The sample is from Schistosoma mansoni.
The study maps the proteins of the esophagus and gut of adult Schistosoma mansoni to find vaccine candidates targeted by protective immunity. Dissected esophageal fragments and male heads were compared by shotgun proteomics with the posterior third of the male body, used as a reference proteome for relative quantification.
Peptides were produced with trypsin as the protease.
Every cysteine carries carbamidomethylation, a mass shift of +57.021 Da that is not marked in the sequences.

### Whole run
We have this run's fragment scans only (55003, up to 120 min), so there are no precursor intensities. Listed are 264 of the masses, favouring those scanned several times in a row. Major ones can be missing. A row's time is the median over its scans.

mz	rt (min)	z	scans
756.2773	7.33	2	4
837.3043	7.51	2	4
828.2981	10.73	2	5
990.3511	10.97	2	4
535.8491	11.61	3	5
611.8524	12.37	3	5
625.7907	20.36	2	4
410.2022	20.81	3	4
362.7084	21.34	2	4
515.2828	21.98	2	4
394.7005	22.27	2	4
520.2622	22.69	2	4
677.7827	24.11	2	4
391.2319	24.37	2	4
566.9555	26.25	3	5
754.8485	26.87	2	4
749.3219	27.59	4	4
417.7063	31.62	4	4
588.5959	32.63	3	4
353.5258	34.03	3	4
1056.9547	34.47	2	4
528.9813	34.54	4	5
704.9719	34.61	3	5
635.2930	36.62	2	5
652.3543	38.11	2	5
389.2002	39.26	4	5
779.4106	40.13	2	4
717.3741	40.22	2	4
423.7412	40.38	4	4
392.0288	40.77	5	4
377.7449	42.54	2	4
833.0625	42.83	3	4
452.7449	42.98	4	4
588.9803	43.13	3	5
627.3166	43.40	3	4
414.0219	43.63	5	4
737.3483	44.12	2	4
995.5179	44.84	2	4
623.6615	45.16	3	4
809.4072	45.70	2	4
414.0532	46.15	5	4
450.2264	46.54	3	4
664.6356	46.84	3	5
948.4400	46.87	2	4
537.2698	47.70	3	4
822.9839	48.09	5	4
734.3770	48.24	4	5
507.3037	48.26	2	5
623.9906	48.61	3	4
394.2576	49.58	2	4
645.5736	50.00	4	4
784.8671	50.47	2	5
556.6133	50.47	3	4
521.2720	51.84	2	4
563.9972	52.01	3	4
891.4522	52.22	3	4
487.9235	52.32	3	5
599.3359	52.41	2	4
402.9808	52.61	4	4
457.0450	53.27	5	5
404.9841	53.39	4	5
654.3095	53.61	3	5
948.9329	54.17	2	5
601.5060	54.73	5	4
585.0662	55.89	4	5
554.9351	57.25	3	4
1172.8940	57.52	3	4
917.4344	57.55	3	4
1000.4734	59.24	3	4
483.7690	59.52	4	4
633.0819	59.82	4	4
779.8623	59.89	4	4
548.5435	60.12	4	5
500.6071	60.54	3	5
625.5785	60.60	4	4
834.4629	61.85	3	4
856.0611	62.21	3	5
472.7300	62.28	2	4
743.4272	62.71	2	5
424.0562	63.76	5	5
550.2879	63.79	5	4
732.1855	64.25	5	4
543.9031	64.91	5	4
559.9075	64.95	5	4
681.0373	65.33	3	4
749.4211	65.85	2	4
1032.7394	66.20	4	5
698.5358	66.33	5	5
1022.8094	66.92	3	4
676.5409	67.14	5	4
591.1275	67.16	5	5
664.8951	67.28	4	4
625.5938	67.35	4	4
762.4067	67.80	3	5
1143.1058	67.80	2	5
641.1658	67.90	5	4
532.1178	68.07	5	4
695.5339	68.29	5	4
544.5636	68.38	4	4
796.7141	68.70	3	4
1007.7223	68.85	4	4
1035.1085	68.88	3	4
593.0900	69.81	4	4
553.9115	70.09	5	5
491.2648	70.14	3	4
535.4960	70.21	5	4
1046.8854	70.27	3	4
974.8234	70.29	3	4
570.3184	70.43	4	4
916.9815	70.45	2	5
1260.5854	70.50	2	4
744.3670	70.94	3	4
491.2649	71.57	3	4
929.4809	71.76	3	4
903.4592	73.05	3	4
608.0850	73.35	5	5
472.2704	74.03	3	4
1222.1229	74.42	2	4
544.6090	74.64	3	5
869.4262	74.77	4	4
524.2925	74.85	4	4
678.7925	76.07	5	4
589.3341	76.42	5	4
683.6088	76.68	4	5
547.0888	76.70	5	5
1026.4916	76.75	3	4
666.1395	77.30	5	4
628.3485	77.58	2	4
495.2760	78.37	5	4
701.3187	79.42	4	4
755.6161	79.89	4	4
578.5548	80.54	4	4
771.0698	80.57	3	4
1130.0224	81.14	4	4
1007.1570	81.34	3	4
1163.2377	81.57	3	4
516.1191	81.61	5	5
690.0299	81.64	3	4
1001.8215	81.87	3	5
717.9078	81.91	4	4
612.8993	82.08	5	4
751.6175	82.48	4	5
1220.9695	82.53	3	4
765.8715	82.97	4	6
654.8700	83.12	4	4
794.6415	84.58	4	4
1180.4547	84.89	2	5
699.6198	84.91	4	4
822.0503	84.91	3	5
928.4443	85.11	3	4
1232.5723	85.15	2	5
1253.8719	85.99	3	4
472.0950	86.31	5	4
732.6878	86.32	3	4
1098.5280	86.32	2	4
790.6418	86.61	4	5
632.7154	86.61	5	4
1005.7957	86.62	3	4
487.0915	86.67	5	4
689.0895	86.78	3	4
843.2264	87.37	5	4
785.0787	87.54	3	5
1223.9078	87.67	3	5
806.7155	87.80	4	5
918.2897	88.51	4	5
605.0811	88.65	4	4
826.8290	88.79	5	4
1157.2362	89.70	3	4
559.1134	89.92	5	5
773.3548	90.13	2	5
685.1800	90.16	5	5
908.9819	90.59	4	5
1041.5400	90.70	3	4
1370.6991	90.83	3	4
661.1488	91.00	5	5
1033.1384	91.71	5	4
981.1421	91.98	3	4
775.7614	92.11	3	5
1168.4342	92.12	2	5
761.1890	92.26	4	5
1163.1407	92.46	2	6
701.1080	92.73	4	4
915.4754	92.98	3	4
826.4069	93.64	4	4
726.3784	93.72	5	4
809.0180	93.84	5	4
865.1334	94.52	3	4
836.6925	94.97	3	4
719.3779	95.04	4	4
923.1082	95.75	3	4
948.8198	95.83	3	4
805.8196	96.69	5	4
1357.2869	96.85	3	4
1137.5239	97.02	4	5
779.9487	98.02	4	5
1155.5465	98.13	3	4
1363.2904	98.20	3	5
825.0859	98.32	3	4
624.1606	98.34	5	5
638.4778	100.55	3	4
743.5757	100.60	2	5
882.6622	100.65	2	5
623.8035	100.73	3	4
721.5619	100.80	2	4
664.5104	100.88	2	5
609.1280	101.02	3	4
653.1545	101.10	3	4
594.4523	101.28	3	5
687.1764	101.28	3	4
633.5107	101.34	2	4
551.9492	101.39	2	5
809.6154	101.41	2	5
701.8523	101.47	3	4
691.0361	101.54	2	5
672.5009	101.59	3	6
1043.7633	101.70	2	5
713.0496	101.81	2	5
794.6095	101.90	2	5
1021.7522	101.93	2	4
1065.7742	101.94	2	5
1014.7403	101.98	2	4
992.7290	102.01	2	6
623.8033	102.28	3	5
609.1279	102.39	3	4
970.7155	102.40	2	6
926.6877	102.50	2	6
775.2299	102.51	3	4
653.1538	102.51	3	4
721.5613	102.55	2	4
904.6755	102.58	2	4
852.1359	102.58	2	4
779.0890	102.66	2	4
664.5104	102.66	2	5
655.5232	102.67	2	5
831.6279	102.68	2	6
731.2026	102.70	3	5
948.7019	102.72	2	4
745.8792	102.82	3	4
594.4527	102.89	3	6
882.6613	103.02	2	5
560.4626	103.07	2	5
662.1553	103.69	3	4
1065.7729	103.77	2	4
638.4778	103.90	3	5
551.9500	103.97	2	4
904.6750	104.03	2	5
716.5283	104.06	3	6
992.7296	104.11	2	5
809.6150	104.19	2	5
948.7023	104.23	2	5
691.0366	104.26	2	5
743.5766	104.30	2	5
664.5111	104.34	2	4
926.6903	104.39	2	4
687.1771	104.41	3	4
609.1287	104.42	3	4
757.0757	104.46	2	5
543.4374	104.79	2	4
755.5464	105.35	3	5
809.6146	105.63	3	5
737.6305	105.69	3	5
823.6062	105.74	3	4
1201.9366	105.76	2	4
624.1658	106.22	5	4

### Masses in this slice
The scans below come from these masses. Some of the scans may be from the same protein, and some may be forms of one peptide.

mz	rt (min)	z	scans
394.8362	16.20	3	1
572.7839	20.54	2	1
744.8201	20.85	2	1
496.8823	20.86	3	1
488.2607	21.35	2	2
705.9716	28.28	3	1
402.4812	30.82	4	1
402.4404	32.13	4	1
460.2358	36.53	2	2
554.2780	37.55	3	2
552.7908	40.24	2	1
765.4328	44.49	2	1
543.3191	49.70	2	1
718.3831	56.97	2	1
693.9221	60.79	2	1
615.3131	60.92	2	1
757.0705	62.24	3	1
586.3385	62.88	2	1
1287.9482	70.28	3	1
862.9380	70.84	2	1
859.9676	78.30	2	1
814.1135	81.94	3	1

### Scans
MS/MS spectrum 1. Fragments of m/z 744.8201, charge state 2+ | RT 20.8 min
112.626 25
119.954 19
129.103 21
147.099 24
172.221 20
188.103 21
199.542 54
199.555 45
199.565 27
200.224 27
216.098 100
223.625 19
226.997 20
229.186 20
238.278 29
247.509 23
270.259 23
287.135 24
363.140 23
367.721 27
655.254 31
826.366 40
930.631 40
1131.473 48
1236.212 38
Peptide call: NTAASSMAEHCGPR (prob. 90%)
Peak labels: a2 at 188.103, b2 at 216.098, b3 at 287.135, y7 at 826.366, y10 at 1131.473

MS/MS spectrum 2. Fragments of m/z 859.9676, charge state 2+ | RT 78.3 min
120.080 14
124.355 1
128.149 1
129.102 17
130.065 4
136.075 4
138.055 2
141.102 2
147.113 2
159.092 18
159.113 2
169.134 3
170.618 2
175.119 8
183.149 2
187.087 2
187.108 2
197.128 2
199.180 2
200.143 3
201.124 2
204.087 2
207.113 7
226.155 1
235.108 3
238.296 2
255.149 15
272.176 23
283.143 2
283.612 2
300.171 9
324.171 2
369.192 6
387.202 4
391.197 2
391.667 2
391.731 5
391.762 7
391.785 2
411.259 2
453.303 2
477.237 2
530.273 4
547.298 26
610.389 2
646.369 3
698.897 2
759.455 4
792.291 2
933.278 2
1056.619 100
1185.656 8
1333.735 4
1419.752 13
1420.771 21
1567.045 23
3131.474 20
Peptide call: WLSFEPVTLVPFQR (prob. 99%)
Peak labels: imm(F) at 120.080, imm(W) at 159.092, int(PV-CO) at 169.134, y1 at 175.119, int(PV) at 197.128, int(LS) at 201.124, int(SF-CO) at 207.113, int(SF) at 235.108, a2 at 272.176, b2 at 300.171, b3-H2O at 369.192, b3 at 387.202, int(PVTL) at 411.259, int(LSFE) at 477.237, y4-NH3 at 530.273, y4 at 547.298, y5 at 646.369, y6 at 759.455, y9 at 1056.619, y10 at 1185.656, y12 at 1419.752

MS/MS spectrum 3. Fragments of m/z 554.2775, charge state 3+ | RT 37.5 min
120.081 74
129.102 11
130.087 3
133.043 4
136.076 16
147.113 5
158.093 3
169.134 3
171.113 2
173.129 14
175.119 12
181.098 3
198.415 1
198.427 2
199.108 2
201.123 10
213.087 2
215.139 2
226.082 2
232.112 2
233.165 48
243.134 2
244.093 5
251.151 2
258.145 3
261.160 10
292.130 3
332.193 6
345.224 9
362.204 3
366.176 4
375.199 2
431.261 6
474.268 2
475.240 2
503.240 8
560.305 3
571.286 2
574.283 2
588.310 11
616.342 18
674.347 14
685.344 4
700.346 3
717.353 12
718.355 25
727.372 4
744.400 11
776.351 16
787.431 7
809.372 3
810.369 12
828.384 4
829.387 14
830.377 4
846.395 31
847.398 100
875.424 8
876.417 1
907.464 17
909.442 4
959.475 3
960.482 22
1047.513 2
Peptide call: no confident match

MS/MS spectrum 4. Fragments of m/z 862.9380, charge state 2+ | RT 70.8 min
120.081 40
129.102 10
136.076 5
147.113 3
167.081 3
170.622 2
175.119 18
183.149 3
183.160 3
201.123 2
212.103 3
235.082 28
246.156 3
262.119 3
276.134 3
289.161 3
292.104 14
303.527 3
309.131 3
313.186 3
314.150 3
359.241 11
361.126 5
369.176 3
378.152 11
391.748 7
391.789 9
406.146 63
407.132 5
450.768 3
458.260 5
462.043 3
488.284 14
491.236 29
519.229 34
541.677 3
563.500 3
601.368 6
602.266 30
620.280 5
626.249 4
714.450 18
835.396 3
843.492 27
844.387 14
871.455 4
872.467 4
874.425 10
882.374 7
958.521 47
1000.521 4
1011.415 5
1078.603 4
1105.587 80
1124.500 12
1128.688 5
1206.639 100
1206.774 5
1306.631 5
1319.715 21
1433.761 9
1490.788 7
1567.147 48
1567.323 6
Peptide call: ICYQKTESNLELAR (prob. 35%)
Peak labels: imm(Y) at 136.076, y1 at 175.119, y2 at 246.156, y3 at 359.241, y4 at 488.284, y5 at 601.368, b9 at 1124.500

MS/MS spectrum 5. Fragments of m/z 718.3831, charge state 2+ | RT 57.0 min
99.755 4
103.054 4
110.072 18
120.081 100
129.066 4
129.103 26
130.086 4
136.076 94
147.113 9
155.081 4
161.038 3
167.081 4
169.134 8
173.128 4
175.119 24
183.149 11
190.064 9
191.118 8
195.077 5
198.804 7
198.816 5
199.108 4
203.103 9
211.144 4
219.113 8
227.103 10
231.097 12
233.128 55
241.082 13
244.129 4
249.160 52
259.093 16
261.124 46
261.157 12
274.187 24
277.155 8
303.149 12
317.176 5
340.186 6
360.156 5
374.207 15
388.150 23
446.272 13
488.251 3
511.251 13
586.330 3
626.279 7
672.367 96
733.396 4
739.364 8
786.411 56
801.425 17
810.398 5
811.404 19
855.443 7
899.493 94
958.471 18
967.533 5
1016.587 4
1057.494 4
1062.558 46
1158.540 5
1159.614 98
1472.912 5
Peptide call: YLPYLNPETGLR (prob. 99%)
Peak labels: imm(Y) at 136.076, y1 at 175.119, int(LP-CO) at 183.149, int(PE-CO) at 199.108, int(ET-CO) at 203.103, int(LP) at 211.144, int(PE) at 227.103, int(ET) at 231.097, int(PY-CO) at 233.128, a2 at 249.160, int(PY) at 261.124, b2 at 277.155, b3 at 374.207, y4 at 446.272, int(PYLN) at 488.251, y6 at 672.367, y7 at 786.411, y8 at 899.493, y9 at 1062.558, y10 at 1159.614

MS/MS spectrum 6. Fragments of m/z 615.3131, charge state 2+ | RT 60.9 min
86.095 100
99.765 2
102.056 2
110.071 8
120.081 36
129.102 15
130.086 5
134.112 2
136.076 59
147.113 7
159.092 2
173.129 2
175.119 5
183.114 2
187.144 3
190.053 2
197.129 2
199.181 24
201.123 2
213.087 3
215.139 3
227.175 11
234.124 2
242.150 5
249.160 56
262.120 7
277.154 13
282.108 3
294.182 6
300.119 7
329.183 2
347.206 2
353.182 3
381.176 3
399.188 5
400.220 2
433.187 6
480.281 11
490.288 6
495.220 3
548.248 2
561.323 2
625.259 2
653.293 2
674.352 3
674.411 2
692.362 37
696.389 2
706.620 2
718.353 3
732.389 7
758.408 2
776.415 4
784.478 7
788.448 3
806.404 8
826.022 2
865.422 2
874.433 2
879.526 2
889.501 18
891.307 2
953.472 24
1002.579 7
Peptide call: YIFNPDSVFK (prob. 99%)
Peak labels: imm(L/I) at 86.095, imm(F) at 120.081, y1-H2O at 129.102, y1-NH3 at 130.086, imm(Y) at 136.076, y1 at 147.113, int(PD) at 213.087, int(FN-CO) at 234.124, a2 at 249.160, int(FN) at 262.120, b2 at 277.154, int(PDS-H2O) at 282.108, y2 at 294.182, int(PDS) at 300.119, int(PDSV) at 399.188, y4 at 480.281, y6-H2O at 674.352, y6 at 692.362, y7 at 806.404, y8 at 953.472

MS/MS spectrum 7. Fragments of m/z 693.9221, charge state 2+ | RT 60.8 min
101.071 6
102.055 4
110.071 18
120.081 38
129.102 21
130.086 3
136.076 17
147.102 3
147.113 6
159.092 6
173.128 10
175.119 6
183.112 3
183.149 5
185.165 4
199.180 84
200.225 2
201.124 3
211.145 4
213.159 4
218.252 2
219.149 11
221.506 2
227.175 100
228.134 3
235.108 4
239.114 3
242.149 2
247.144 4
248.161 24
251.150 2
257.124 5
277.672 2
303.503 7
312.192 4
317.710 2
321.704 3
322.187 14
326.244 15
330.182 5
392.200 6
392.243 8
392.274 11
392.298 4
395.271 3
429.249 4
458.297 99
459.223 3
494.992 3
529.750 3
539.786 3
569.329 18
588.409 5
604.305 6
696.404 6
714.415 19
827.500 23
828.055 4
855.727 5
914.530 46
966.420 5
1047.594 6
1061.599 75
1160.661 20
Peptide call: LLVFSIQQPITK (prob. 99%)
Peak labels: imm(Q) at 101.071, imm(F) at 120.081, y1-H2O at 129.102, y1-NH3 at 130.086, y1 at 147.113, int(SI-CO) at 173.128, int(SI-H2O) at 183.112, int(PI-CO) at 183.149, int(LV-CO) at 185.165, a2 at 199.180, int(SI) at 201.124, int(PI) at 211.145, int(LV) at 213.159, int(VF-CO) at 219.149, b2 at 227.175, int(FS) at 235.108, int(IQ) at 242.149, int(VF) at 247.144, y2 at 248.161, int(QQ) at 257.124, int(PIT) at 312.192, b3 at 326.244, y4 at 458.297, y5-NH3 at 569.329, y6-H2O at 696.404, y6 at 714.415, y7 at 827.500, y8 at 914.530, y9 at 1061.599, y10 at 1160.661

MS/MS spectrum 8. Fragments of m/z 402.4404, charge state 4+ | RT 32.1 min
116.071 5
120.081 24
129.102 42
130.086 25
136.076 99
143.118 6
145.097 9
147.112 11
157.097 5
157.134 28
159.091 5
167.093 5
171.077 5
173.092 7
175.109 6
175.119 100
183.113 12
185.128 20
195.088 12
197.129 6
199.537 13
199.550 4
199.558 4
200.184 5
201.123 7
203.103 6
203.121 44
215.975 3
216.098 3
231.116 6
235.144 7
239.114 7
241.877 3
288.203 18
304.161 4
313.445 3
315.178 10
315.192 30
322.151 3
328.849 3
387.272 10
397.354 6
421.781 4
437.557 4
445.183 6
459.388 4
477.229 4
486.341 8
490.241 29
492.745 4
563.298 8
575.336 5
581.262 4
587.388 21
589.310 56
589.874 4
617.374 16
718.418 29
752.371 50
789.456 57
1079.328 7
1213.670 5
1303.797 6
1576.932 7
Peptide call: ATTHGSYHYVWER (prob. 99%)
Peak labels: imm(Y) at 136.076, a2 at 145.097, imm(W) at 159.091, b2 at 173.092, y1 at 175.119, y2 at 304.161, int(HGSY) at 445.183, y3 at 490.241, y4 at 589.310, y5 at 752.371

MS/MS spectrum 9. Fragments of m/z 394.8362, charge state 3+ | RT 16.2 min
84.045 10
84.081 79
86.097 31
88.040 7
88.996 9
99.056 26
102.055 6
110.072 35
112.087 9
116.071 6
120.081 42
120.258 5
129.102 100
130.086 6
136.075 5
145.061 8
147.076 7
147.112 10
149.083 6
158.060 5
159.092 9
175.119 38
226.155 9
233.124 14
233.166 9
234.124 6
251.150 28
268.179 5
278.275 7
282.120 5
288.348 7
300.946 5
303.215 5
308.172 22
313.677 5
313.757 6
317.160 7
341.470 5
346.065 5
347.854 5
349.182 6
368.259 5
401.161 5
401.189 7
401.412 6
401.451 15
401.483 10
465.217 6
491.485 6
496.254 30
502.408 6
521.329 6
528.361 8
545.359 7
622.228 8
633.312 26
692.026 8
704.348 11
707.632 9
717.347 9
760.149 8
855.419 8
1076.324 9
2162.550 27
Peptide call: GSSSCAHFSSR (prob. 99%)
Peak labels: imm(H) at 110.072, imm(R-NH3) at 112.087, imm(F) at 120.081, b2 at 145.061, y1 at 175.119, y5^2 at 317.160, y3 at 349.182, y4 at 496.254, y5 at 633.312, y6 at 704.348

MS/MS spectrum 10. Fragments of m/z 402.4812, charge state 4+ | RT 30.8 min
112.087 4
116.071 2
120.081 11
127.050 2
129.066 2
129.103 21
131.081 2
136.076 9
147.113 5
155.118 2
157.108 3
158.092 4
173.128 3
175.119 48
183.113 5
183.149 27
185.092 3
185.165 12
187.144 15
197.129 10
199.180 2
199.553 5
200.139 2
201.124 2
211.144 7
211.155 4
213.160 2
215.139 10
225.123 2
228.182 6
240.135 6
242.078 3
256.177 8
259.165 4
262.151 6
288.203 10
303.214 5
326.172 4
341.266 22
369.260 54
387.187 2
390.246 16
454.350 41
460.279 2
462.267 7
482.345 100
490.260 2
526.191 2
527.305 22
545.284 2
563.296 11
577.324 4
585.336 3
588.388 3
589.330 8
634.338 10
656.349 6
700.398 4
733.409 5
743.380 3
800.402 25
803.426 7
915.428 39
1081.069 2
Peptide call: RVLLPIDGSEHSKR (prob. 99%)
Peak labels: imm(R-NH3) at 112.087, b2-NH3^2 at 120.081, y1-H2O at 157.108, y1-NH3 at 158.092, y1 at 175.119, int(LP-CO) at 183.149, int(VL-CO) at 185.165, int(LP) at 211.144, int(VL) at 213.160, a2 at 228.182, b2 at 256.177, y2 at 303.214, int(PID) at 326.172, a3 at 341.266, b3 at 369.260, y3 at 390.246, a4 at 454.350, b4 at 482.345, y4 at 527.305, y5 at 656.349, y6 at 743.380, y7 at 800.402, y8 at 915.428

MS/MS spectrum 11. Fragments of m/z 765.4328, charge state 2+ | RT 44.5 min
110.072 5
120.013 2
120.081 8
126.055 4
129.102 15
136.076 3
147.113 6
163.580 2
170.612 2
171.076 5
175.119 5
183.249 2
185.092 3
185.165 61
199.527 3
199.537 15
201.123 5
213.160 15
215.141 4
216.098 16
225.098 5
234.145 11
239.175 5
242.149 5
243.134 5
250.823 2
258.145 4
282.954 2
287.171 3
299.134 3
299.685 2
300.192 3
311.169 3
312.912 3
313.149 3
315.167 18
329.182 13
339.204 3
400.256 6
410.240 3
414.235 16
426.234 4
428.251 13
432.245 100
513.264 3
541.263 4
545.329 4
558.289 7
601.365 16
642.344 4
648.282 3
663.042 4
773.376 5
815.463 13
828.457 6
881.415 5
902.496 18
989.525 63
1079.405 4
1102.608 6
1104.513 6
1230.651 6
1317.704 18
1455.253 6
Peptide call: VISGAISSGVNIPTSK (prob. 99%)
Peak labels: y1-H2O at 129.102, y1 at 147.113, a2 at 185.165, int(IS) at 201.123, b2 at 213.160, int(SGA) at 216.098, y2 at 234.145, int(GAI) at 242.149, int(ISG) at 258.145, b3 at 300.192, int(ISGA) at 329.182, b4-H2O at 339.204, a5 at 400.256, b5-H2O at 410.240, y4-H2O at 414.235, int(NIPT) at 426.234, b5 at 428.251, y4 at 432.245, y5 at 545.329, y6-NH3 at 642.344, y8 at 815.463, y9 at 902.496, y10 at 989.525, y11 at 1102.608, y14 at 1317.704

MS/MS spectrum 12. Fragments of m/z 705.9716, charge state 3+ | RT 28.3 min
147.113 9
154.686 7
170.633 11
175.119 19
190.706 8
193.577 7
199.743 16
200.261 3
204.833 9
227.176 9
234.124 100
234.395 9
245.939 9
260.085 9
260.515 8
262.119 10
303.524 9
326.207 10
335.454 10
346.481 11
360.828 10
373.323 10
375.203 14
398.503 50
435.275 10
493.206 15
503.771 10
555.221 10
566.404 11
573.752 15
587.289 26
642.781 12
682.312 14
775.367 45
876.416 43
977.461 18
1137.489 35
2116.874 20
Peptide call: NFLNSDSNSCTTSTSTSHR (prob. 90%)
Peak labels: y1 at 175.119, a2 at 234.124, b2 at 262.119, b3 at 375.203, y5 at 587.289, y7 at 775.367, y8 at 876.416, y9 at 977.461, y10 at 1137.489

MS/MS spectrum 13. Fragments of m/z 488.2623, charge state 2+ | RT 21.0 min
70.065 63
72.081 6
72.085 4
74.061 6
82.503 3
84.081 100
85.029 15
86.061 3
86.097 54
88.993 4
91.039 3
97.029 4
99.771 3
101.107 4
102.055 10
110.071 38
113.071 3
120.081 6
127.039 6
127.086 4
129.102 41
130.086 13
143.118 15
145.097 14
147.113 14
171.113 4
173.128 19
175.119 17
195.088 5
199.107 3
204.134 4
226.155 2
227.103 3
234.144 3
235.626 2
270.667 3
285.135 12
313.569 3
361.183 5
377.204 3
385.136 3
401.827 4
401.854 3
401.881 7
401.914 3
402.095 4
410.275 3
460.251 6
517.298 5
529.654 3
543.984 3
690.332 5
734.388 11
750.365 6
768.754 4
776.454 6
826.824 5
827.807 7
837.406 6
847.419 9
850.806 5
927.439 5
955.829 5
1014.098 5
Peptide call: KPEMLTEK (prob. 45%)
Peak labels: imm(P) at 70.065, imm(T) at 74.061, imm(K-NH3) at 84.081, imm(L/I) at 86.097, a1 at 101.107, imm(E) at 102.055, y1-H2O at 129.102, y1-NH3 at 130.086, y1 at 147.113, b2 at 226.155, y3 at 377.204, y6 at 750.365, y7 at 847.419

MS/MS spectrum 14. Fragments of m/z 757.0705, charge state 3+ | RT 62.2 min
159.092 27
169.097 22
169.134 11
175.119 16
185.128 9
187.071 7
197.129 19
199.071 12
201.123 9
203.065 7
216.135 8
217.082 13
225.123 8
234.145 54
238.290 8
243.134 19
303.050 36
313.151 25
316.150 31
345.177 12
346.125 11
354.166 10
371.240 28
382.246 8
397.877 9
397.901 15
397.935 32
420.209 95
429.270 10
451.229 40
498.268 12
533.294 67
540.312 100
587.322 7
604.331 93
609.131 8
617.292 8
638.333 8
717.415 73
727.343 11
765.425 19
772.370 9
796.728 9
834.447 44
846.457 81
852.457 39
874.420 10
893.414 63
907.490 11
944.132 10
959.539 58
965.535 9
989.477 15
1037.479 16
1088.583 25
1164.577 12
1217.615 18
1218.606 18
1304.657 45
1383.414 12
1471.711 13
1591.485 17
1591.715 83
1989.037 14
Peptide call: SAGKPVPQSLSEELELAIGESK (prob. 99%)
Peak labels: int(PV-CO) at 169.134, int(LA) at 185.128, int(GE) at 187.071, int(PV) at 197.129, int(SE-H2O) at 199.071, int(SL) at 201.123, y2-H2O at 216.135, int(SE) at 217.082, int(EL-H2O) at 225.123, y2 at 234.145, int(EL) at 243.134, int(PQS) at 313.151, y3-H2O at 345.177, int(SEE) at 346.125, int(GKPV) at 382.246, y4 at 420.209, y5 at 533.294, b6 at 540.312, y6 at 604.331, y7 at 717.415, b8 at 765.425, b9-H2O at 834.447, y8 at 846.457, b9 at 852.457, y9 at 959.539, b10 at 965.535, y10 at 1088.583, y11 at 1217.615, y12 at 1304.657

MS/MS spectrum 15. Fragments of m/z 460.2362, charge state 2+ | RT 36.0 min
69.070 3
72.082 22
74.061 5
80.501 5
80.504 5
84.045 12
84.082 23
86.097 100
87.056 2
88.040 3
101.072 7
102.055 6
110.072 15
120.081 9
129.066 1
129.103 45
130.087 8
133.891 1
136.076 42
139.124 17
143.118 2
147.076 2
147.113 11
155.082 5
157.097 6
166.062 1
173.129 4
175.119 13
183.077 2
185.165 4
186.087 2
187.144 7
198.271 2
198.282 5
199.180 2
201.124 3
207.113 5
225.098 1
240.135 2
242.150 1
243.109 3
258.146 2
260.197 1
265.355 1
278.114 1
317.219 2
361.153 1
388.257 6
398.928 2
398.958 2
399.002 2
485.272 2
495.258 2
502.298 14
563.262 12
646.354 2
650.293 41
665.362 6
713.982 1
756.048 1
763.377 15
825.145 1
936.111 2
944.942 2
Peptide call: GVISCLDR (prob. 95%)
Peak labels: imm(V) at 72.082, imm(L/I) at 86.097, imm(D) at 88.040, a2 at 129.103, b2 at 157.097, int(IS-CO) at 173.129, y1 at 175.119, int(IS) at 201.124, int(ISC) at 361.153, y4 at 563.262, y5 at 650.293, y6 at 763.377

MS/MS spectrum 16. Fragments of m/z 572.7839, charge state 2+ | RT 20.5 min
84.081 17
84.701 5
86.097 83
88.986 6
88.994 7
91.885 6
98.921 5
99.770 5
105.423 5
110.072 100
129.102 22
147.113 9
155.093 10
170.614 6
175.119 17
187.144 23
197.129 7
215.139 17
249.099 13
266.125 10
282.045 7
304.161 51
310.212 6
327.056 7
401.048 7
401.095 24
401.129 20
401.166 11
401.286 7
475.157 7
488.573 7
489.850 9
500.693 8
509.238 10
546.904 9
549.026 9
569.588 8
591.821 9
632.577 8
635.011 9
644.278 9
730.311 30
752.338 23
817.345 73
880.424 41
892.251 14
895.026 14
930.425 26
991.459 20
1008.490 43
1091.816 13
Peptide call: LTISSHSDER (prob. 99%)
Peak labels: imm(L/I) at 86.097, imm(H) at 110.072, y1 at 175.119, a2 at 187.144, b2-H2O at 197.129, b2 at 215.139, y2 at 304.161, b3-H2O at 310.212, y6 at 730.311, y7 at 817.345, y8 at 930.425

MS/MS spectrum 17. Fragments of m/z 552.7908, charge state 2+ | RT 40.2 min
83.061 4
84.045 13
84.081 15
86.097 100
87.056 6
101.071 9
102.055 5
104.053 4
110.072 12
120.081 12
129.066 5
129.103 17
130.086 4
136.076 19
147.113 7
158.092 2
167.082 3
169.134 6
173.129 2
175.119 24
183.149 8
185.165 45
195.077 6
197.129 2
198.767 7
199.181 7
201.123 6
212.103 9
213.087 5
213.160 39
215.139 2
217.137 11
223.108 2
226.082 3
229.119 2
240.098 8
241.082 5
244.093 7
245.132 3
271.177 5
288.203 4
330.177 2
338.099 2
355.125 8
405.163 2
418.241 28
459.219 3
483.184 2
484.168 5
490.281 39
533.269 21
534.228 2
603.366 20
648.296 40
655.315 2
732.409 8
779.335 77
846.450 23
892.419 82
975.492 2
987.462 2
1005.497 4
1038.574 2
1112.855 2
Peptide call: VLIMDDAATR (prob. 99%)
Peak labels: imm(L/I) at 86.097, imm(M) at 104.053, y1-NH3 at 158.092, y1 at 175.119, a2 at 185.165, b2 at 213.160, int(IM-CO) at 217.137, int(IM) at 245.132, y3-NH3 at 330.177, y4 at 418.241, y5 at 533.269, y6 at 648.296, y7 at 779.335, y8 at 892.419, y9 at 1005.497

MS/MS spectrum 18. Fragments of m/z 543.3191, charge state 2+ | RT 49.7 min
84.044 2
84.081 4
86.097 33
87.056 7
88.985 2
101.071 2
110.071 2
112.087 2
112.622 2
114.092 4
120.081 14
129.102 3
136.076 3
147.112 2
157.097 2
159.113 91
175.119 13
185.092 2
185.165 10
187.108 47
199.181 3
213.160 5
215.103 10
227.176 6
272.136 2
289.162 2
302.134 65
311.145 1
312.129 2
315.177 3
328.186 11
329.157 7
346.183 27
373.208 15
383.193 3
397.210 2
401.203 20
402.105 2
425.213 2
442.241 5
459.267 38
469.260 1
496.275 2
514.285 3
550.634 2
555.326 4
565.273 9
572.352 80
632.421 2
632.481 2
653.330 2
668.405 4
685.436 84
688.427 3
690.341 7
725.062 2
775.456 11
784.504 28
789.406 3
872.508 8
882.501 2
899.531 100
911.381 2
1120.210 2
Peptide call: SVDVILIGNR (prob. 99%)
Peak labels: imm(L/I) at 86.097, imm(N) at 87.056, imm(R-NH3) at 112.087, a2 at 159.113, y1 at 175.119, int(VI-CO) at 185.165, b2 at 187.108, int(IL-CO) at 199.181, int(VI) at 213.160, int(VD) at 215.103, int(IL) at 227.176, y2-NH3 at 272.136, y2 at 289.162, b3 at 302.134, int(DVI) at 328.186, y3-NH3 at 329.157, y3 at 346.183, a4 at 373.208, b4-H2O at 383.193, b4 at 401.203, y4-NH3 at 442.241, y4 at 459.267, b5-H2O at 496.275, b5 at 514.285, y5-NH3 at 555.326, y5 at 572.352, y6-NH3 at 668.405, y6 at 685.436, y7 at 784.504, y8-NH3 at 882.501, y8 at 899.531

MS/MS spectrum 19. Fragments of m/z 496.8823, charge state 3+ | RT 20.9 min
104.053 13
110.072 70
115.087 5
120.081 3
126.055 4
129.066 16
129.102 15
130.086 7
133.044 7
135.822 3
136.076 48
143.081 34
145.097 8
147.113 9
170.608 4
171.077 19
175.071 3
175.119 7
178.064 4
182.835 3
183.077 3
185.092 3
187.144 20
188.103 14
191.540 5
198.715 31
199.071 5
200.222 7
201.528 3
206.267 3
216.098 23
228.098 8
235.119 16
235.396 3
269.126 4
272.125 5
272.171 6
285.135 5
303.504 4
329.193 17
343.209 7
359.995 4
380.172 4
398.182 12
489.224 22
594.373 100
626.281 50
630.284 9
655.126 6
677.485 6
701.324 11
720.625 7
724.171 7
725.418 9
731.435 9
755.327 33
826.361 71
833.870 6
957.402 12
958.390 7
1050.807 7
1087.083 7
Peptide call: NTAASSMAEHCGPR (prob. 99%)
Peak labels: imm(M) at 104.053, imm(H) at 110.072, imm(C(cam)) at 133.044, y1 at 175.119, a2 at 188.103, b2-NH3 at 199.071, b2 at 216.098, b3-H2O at 269.126, y2 at 272.171, y3 at 329.193, y4 at 489.224, y5 at 626.281, y6 at 755.327, y7 at 826.361, y8 at 957.402

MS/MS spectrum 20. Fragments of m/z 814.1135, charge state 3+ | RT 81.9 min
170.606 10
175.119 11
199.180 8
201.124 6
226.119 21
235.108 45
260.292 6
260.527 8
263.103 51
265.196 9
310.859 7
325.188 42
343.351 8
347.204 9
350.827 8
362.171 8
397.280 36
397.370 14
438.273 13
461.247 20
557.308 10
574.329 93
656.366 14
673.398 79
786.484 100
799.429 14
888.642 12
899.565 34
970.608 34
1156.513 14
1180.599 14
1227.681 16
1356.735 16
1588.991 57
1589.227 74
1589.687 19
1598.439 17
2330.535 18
Peptide call: DFVPQVIGGATQADAALLVINATR (prob. 90%)
Peak labels: y1 at 175.119, int(PQ) at 226.119, a2 at 235.108, b2 at 263.103, int(VPQ) at 325.188, y3 at 347.204, b3 at 362.171, int(ALLV) at 397.280, int(PQVI) at 438.273, y4 at 461.247, y5-NH3 at 557.308, y5 at 574.329, y6-NH3 at 656.366, y6 at 673.398, y7 at 786.484, b7 at 799.429, y8 at 899.565, y9 at 970.608

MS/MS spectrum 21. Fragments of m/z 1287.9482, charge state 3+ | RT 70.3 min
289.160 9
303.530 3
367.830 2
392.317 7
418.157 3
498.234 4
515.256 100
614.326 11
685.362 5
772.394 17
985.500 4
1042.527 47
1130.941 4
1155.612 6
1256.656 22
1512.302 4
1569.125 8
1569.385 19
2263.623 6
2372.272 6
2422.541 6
Peptide call: NISSDQSPIELNDETSTIGDFNEVTIGNVSAVPENR (prob. 90%)
Peak labels: y2 at 289.160, int(SSDQ) at 418.157, y4-NH3 at 498.234, y4 at 515.256, y5 at 614.326, y6 at 685.362, y7 at 772.394, y9 at 985.500, y10 at 1042.527, y11 at 1155.612, y12 at 1256.656

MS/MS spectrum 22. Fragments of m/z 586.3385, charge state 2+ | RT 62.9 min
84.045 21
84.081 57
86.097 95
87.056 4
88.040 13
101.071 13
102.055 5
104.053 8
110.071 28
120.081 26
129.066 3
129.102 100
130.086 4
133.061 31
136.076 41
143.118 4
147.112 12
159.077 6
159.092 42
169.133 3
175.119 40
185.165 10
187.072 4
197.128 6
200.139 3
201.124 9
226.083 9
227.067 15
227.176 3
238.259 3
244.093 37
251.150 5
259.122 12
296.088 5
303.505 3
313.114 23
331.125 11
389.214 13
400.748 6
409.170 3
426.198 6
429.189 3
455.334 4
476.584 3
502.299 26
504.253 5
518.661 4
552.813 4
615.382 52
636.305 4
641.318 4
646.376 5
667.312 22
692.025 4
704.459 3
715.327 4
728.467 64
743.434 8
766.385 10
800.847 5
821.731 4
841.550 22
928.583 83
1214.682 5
Peptide call: DQSLLLIVDR (prob. 99%)
Peak labels: imm(Q-NH3) at 84.045, imm(L/I) at 86.097, a1 at 88.040, imm(Q) at 101.071, y1 at 175.119, int(SL) at 201.124, b2-H2O at 226.083, b2-NH3 at 227.067, int(LL) at 227.176, b2 at 244.093, b3-H2O at 313.114, b3 at 331.125, y3 at 389.214, b4-H2O at 426.198, y4 at 502.299, y5 at 615.382, y6 at 728.467, y7 at 841.550, y8 at 928.583

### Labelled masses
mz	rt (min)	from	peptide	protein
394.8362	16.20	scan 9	GSSSCAHFSSR	Vacuolar protein sorting-associated protein 35 (A0A3Q0KT62)
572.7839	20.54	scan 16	LTISSHSDER	Eukaryotic release factor 3-related (Erfs) (Hbs1-like) (A0A5K4EMQ9)
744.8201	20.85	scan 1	NTAASSMAEHCGPR	Syntaxin binding protein-1,2,3, putative (A0A3Q0KP16)
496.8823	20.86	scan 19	NTAASSMAEHCGPR	Syntaxin binding protein-1,2,3, putative (A0A3Q0KP16)
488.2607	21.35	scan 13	KPEMLTEK (only a guess)	Putative surface protein PspC (A0A5K4EF00), if the peptide is right
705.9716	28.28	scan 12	NFLNSDSNSCTTSTSTSHR	Xaa-Pro aminopeptidase (A0A5K4FE76)
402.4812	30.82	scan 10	RVLLPIDGSEHSKR	Putative universal stress protein (A0A3Q0KE02)
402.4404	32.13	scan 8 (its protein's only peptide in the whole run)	ATTHGSYHYVWER	N-acetyltransferase domain-containing protein (A0A5K4F2M1) (rests on one peptide)
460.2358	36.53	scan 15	GVISCLDR	Vacuolar protein sorting-associated protein 35 (A0A3Q0KT62)
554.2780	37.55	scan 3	unknown	-
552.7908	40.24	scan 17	VLIMDDAATR	Syntaxin binding protein-1,2,3, putative (A0A3Q0KP16)
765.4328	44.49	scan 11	VISGAISSGVNIPTSK	Eukaryotic release factor 3-related (Erfs) (Hbs1-like) (A0A5K4EMQ9)
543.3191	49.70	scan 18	SVDVILIGNR	Putative universal stress protein (A0A3Q0KE02)
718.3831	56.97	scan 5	YLPYLNPETGLR	Putative surface protein PspC (A0A5K4EF00)
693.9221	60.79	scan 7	LLVFSIQQPITK	Eukaryotic release factor 3-related (Erfs) (Hbs1-like) (A0A5K4EMQ9)
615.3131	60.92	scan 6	YIFNPDSVFK	Eukaryotic release factor 3-related (Erfs) (Hbs1-like) (A0A5K4EMQ9)
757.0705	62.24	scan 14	SAGKPVPQSLSEELELAIGESK	Putative surface protein PspC (A0A5K4EF00)
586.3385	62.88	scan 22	DQSLLLIVDR	Syntaxin binding protein-1,2,3, putative (A0A3Q0KP16)
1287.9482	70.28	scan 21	NISSDQSPIELNDETSTIGDFNEVTIGNVSAVPENR	Putative surface protein PspC (A0A5K4EF00)
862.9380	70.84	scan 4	ICYQKTESNLELAR (only a guess)	Syntaxin binding protein-1,2,3, putative (A0A3Q0KP16), if the peptide is right
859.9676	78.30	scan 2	WLSFEPVTLVPFQR	Xaa-Pro aminopeptidase (A0A5K4FE76)
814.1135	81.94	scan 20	DFVPQVIGGATQADAALLVINATR	Eukaryotic release factor 3-related (Erfs) (Hbs1-like) (A0A5K4EMQ9)

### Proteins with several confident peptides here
- Scans 1, 17, 19 and 22: 3 peptides of Syntaxin binding protein-1,2,3, putative (A0A3Q0KP16). These scans cover residues 27-36, 221-230 and 599-612 of its 722 residues. Scan 4 may belong here too.
- Scans 2 and 12: 2 peptides of Xaa-Pro aminopeptidase (A0A5K4FE76). These scans cover residues 613-631 and 644-657 of its 734 residues.
- Scans 5, 14 and 21: 3 peptides of Putative surface protein PspC (A0A5K4EF00). These scans cover residues 36-47, 332-367 and 661-682 of its 751 residues. Scan 13 may belong here too.
- Scans 6, 7, 11, 16 and 20: 5 peptides of Eukaryotic release factor 3-related (Erfs) (Hbs1-like) (A0A5K4EMQ9). These scans cover residues 40-49, 357-366, 495-518, 671-686 and 772-783 of its 879 residues.
- Scans 9 and 15: 2 peptides of Vacuolar protein sorting-associated protein 35 (A0A3Q0KT62). These scans cover residues 661-671 and 950-957 of its 1070 residues.
- Scans 10 and 18: 2 peptides of Putative universal stress protein (A0A3Q0KE02). These scans cover residues 8-21 and 117-126 of its 160 residues.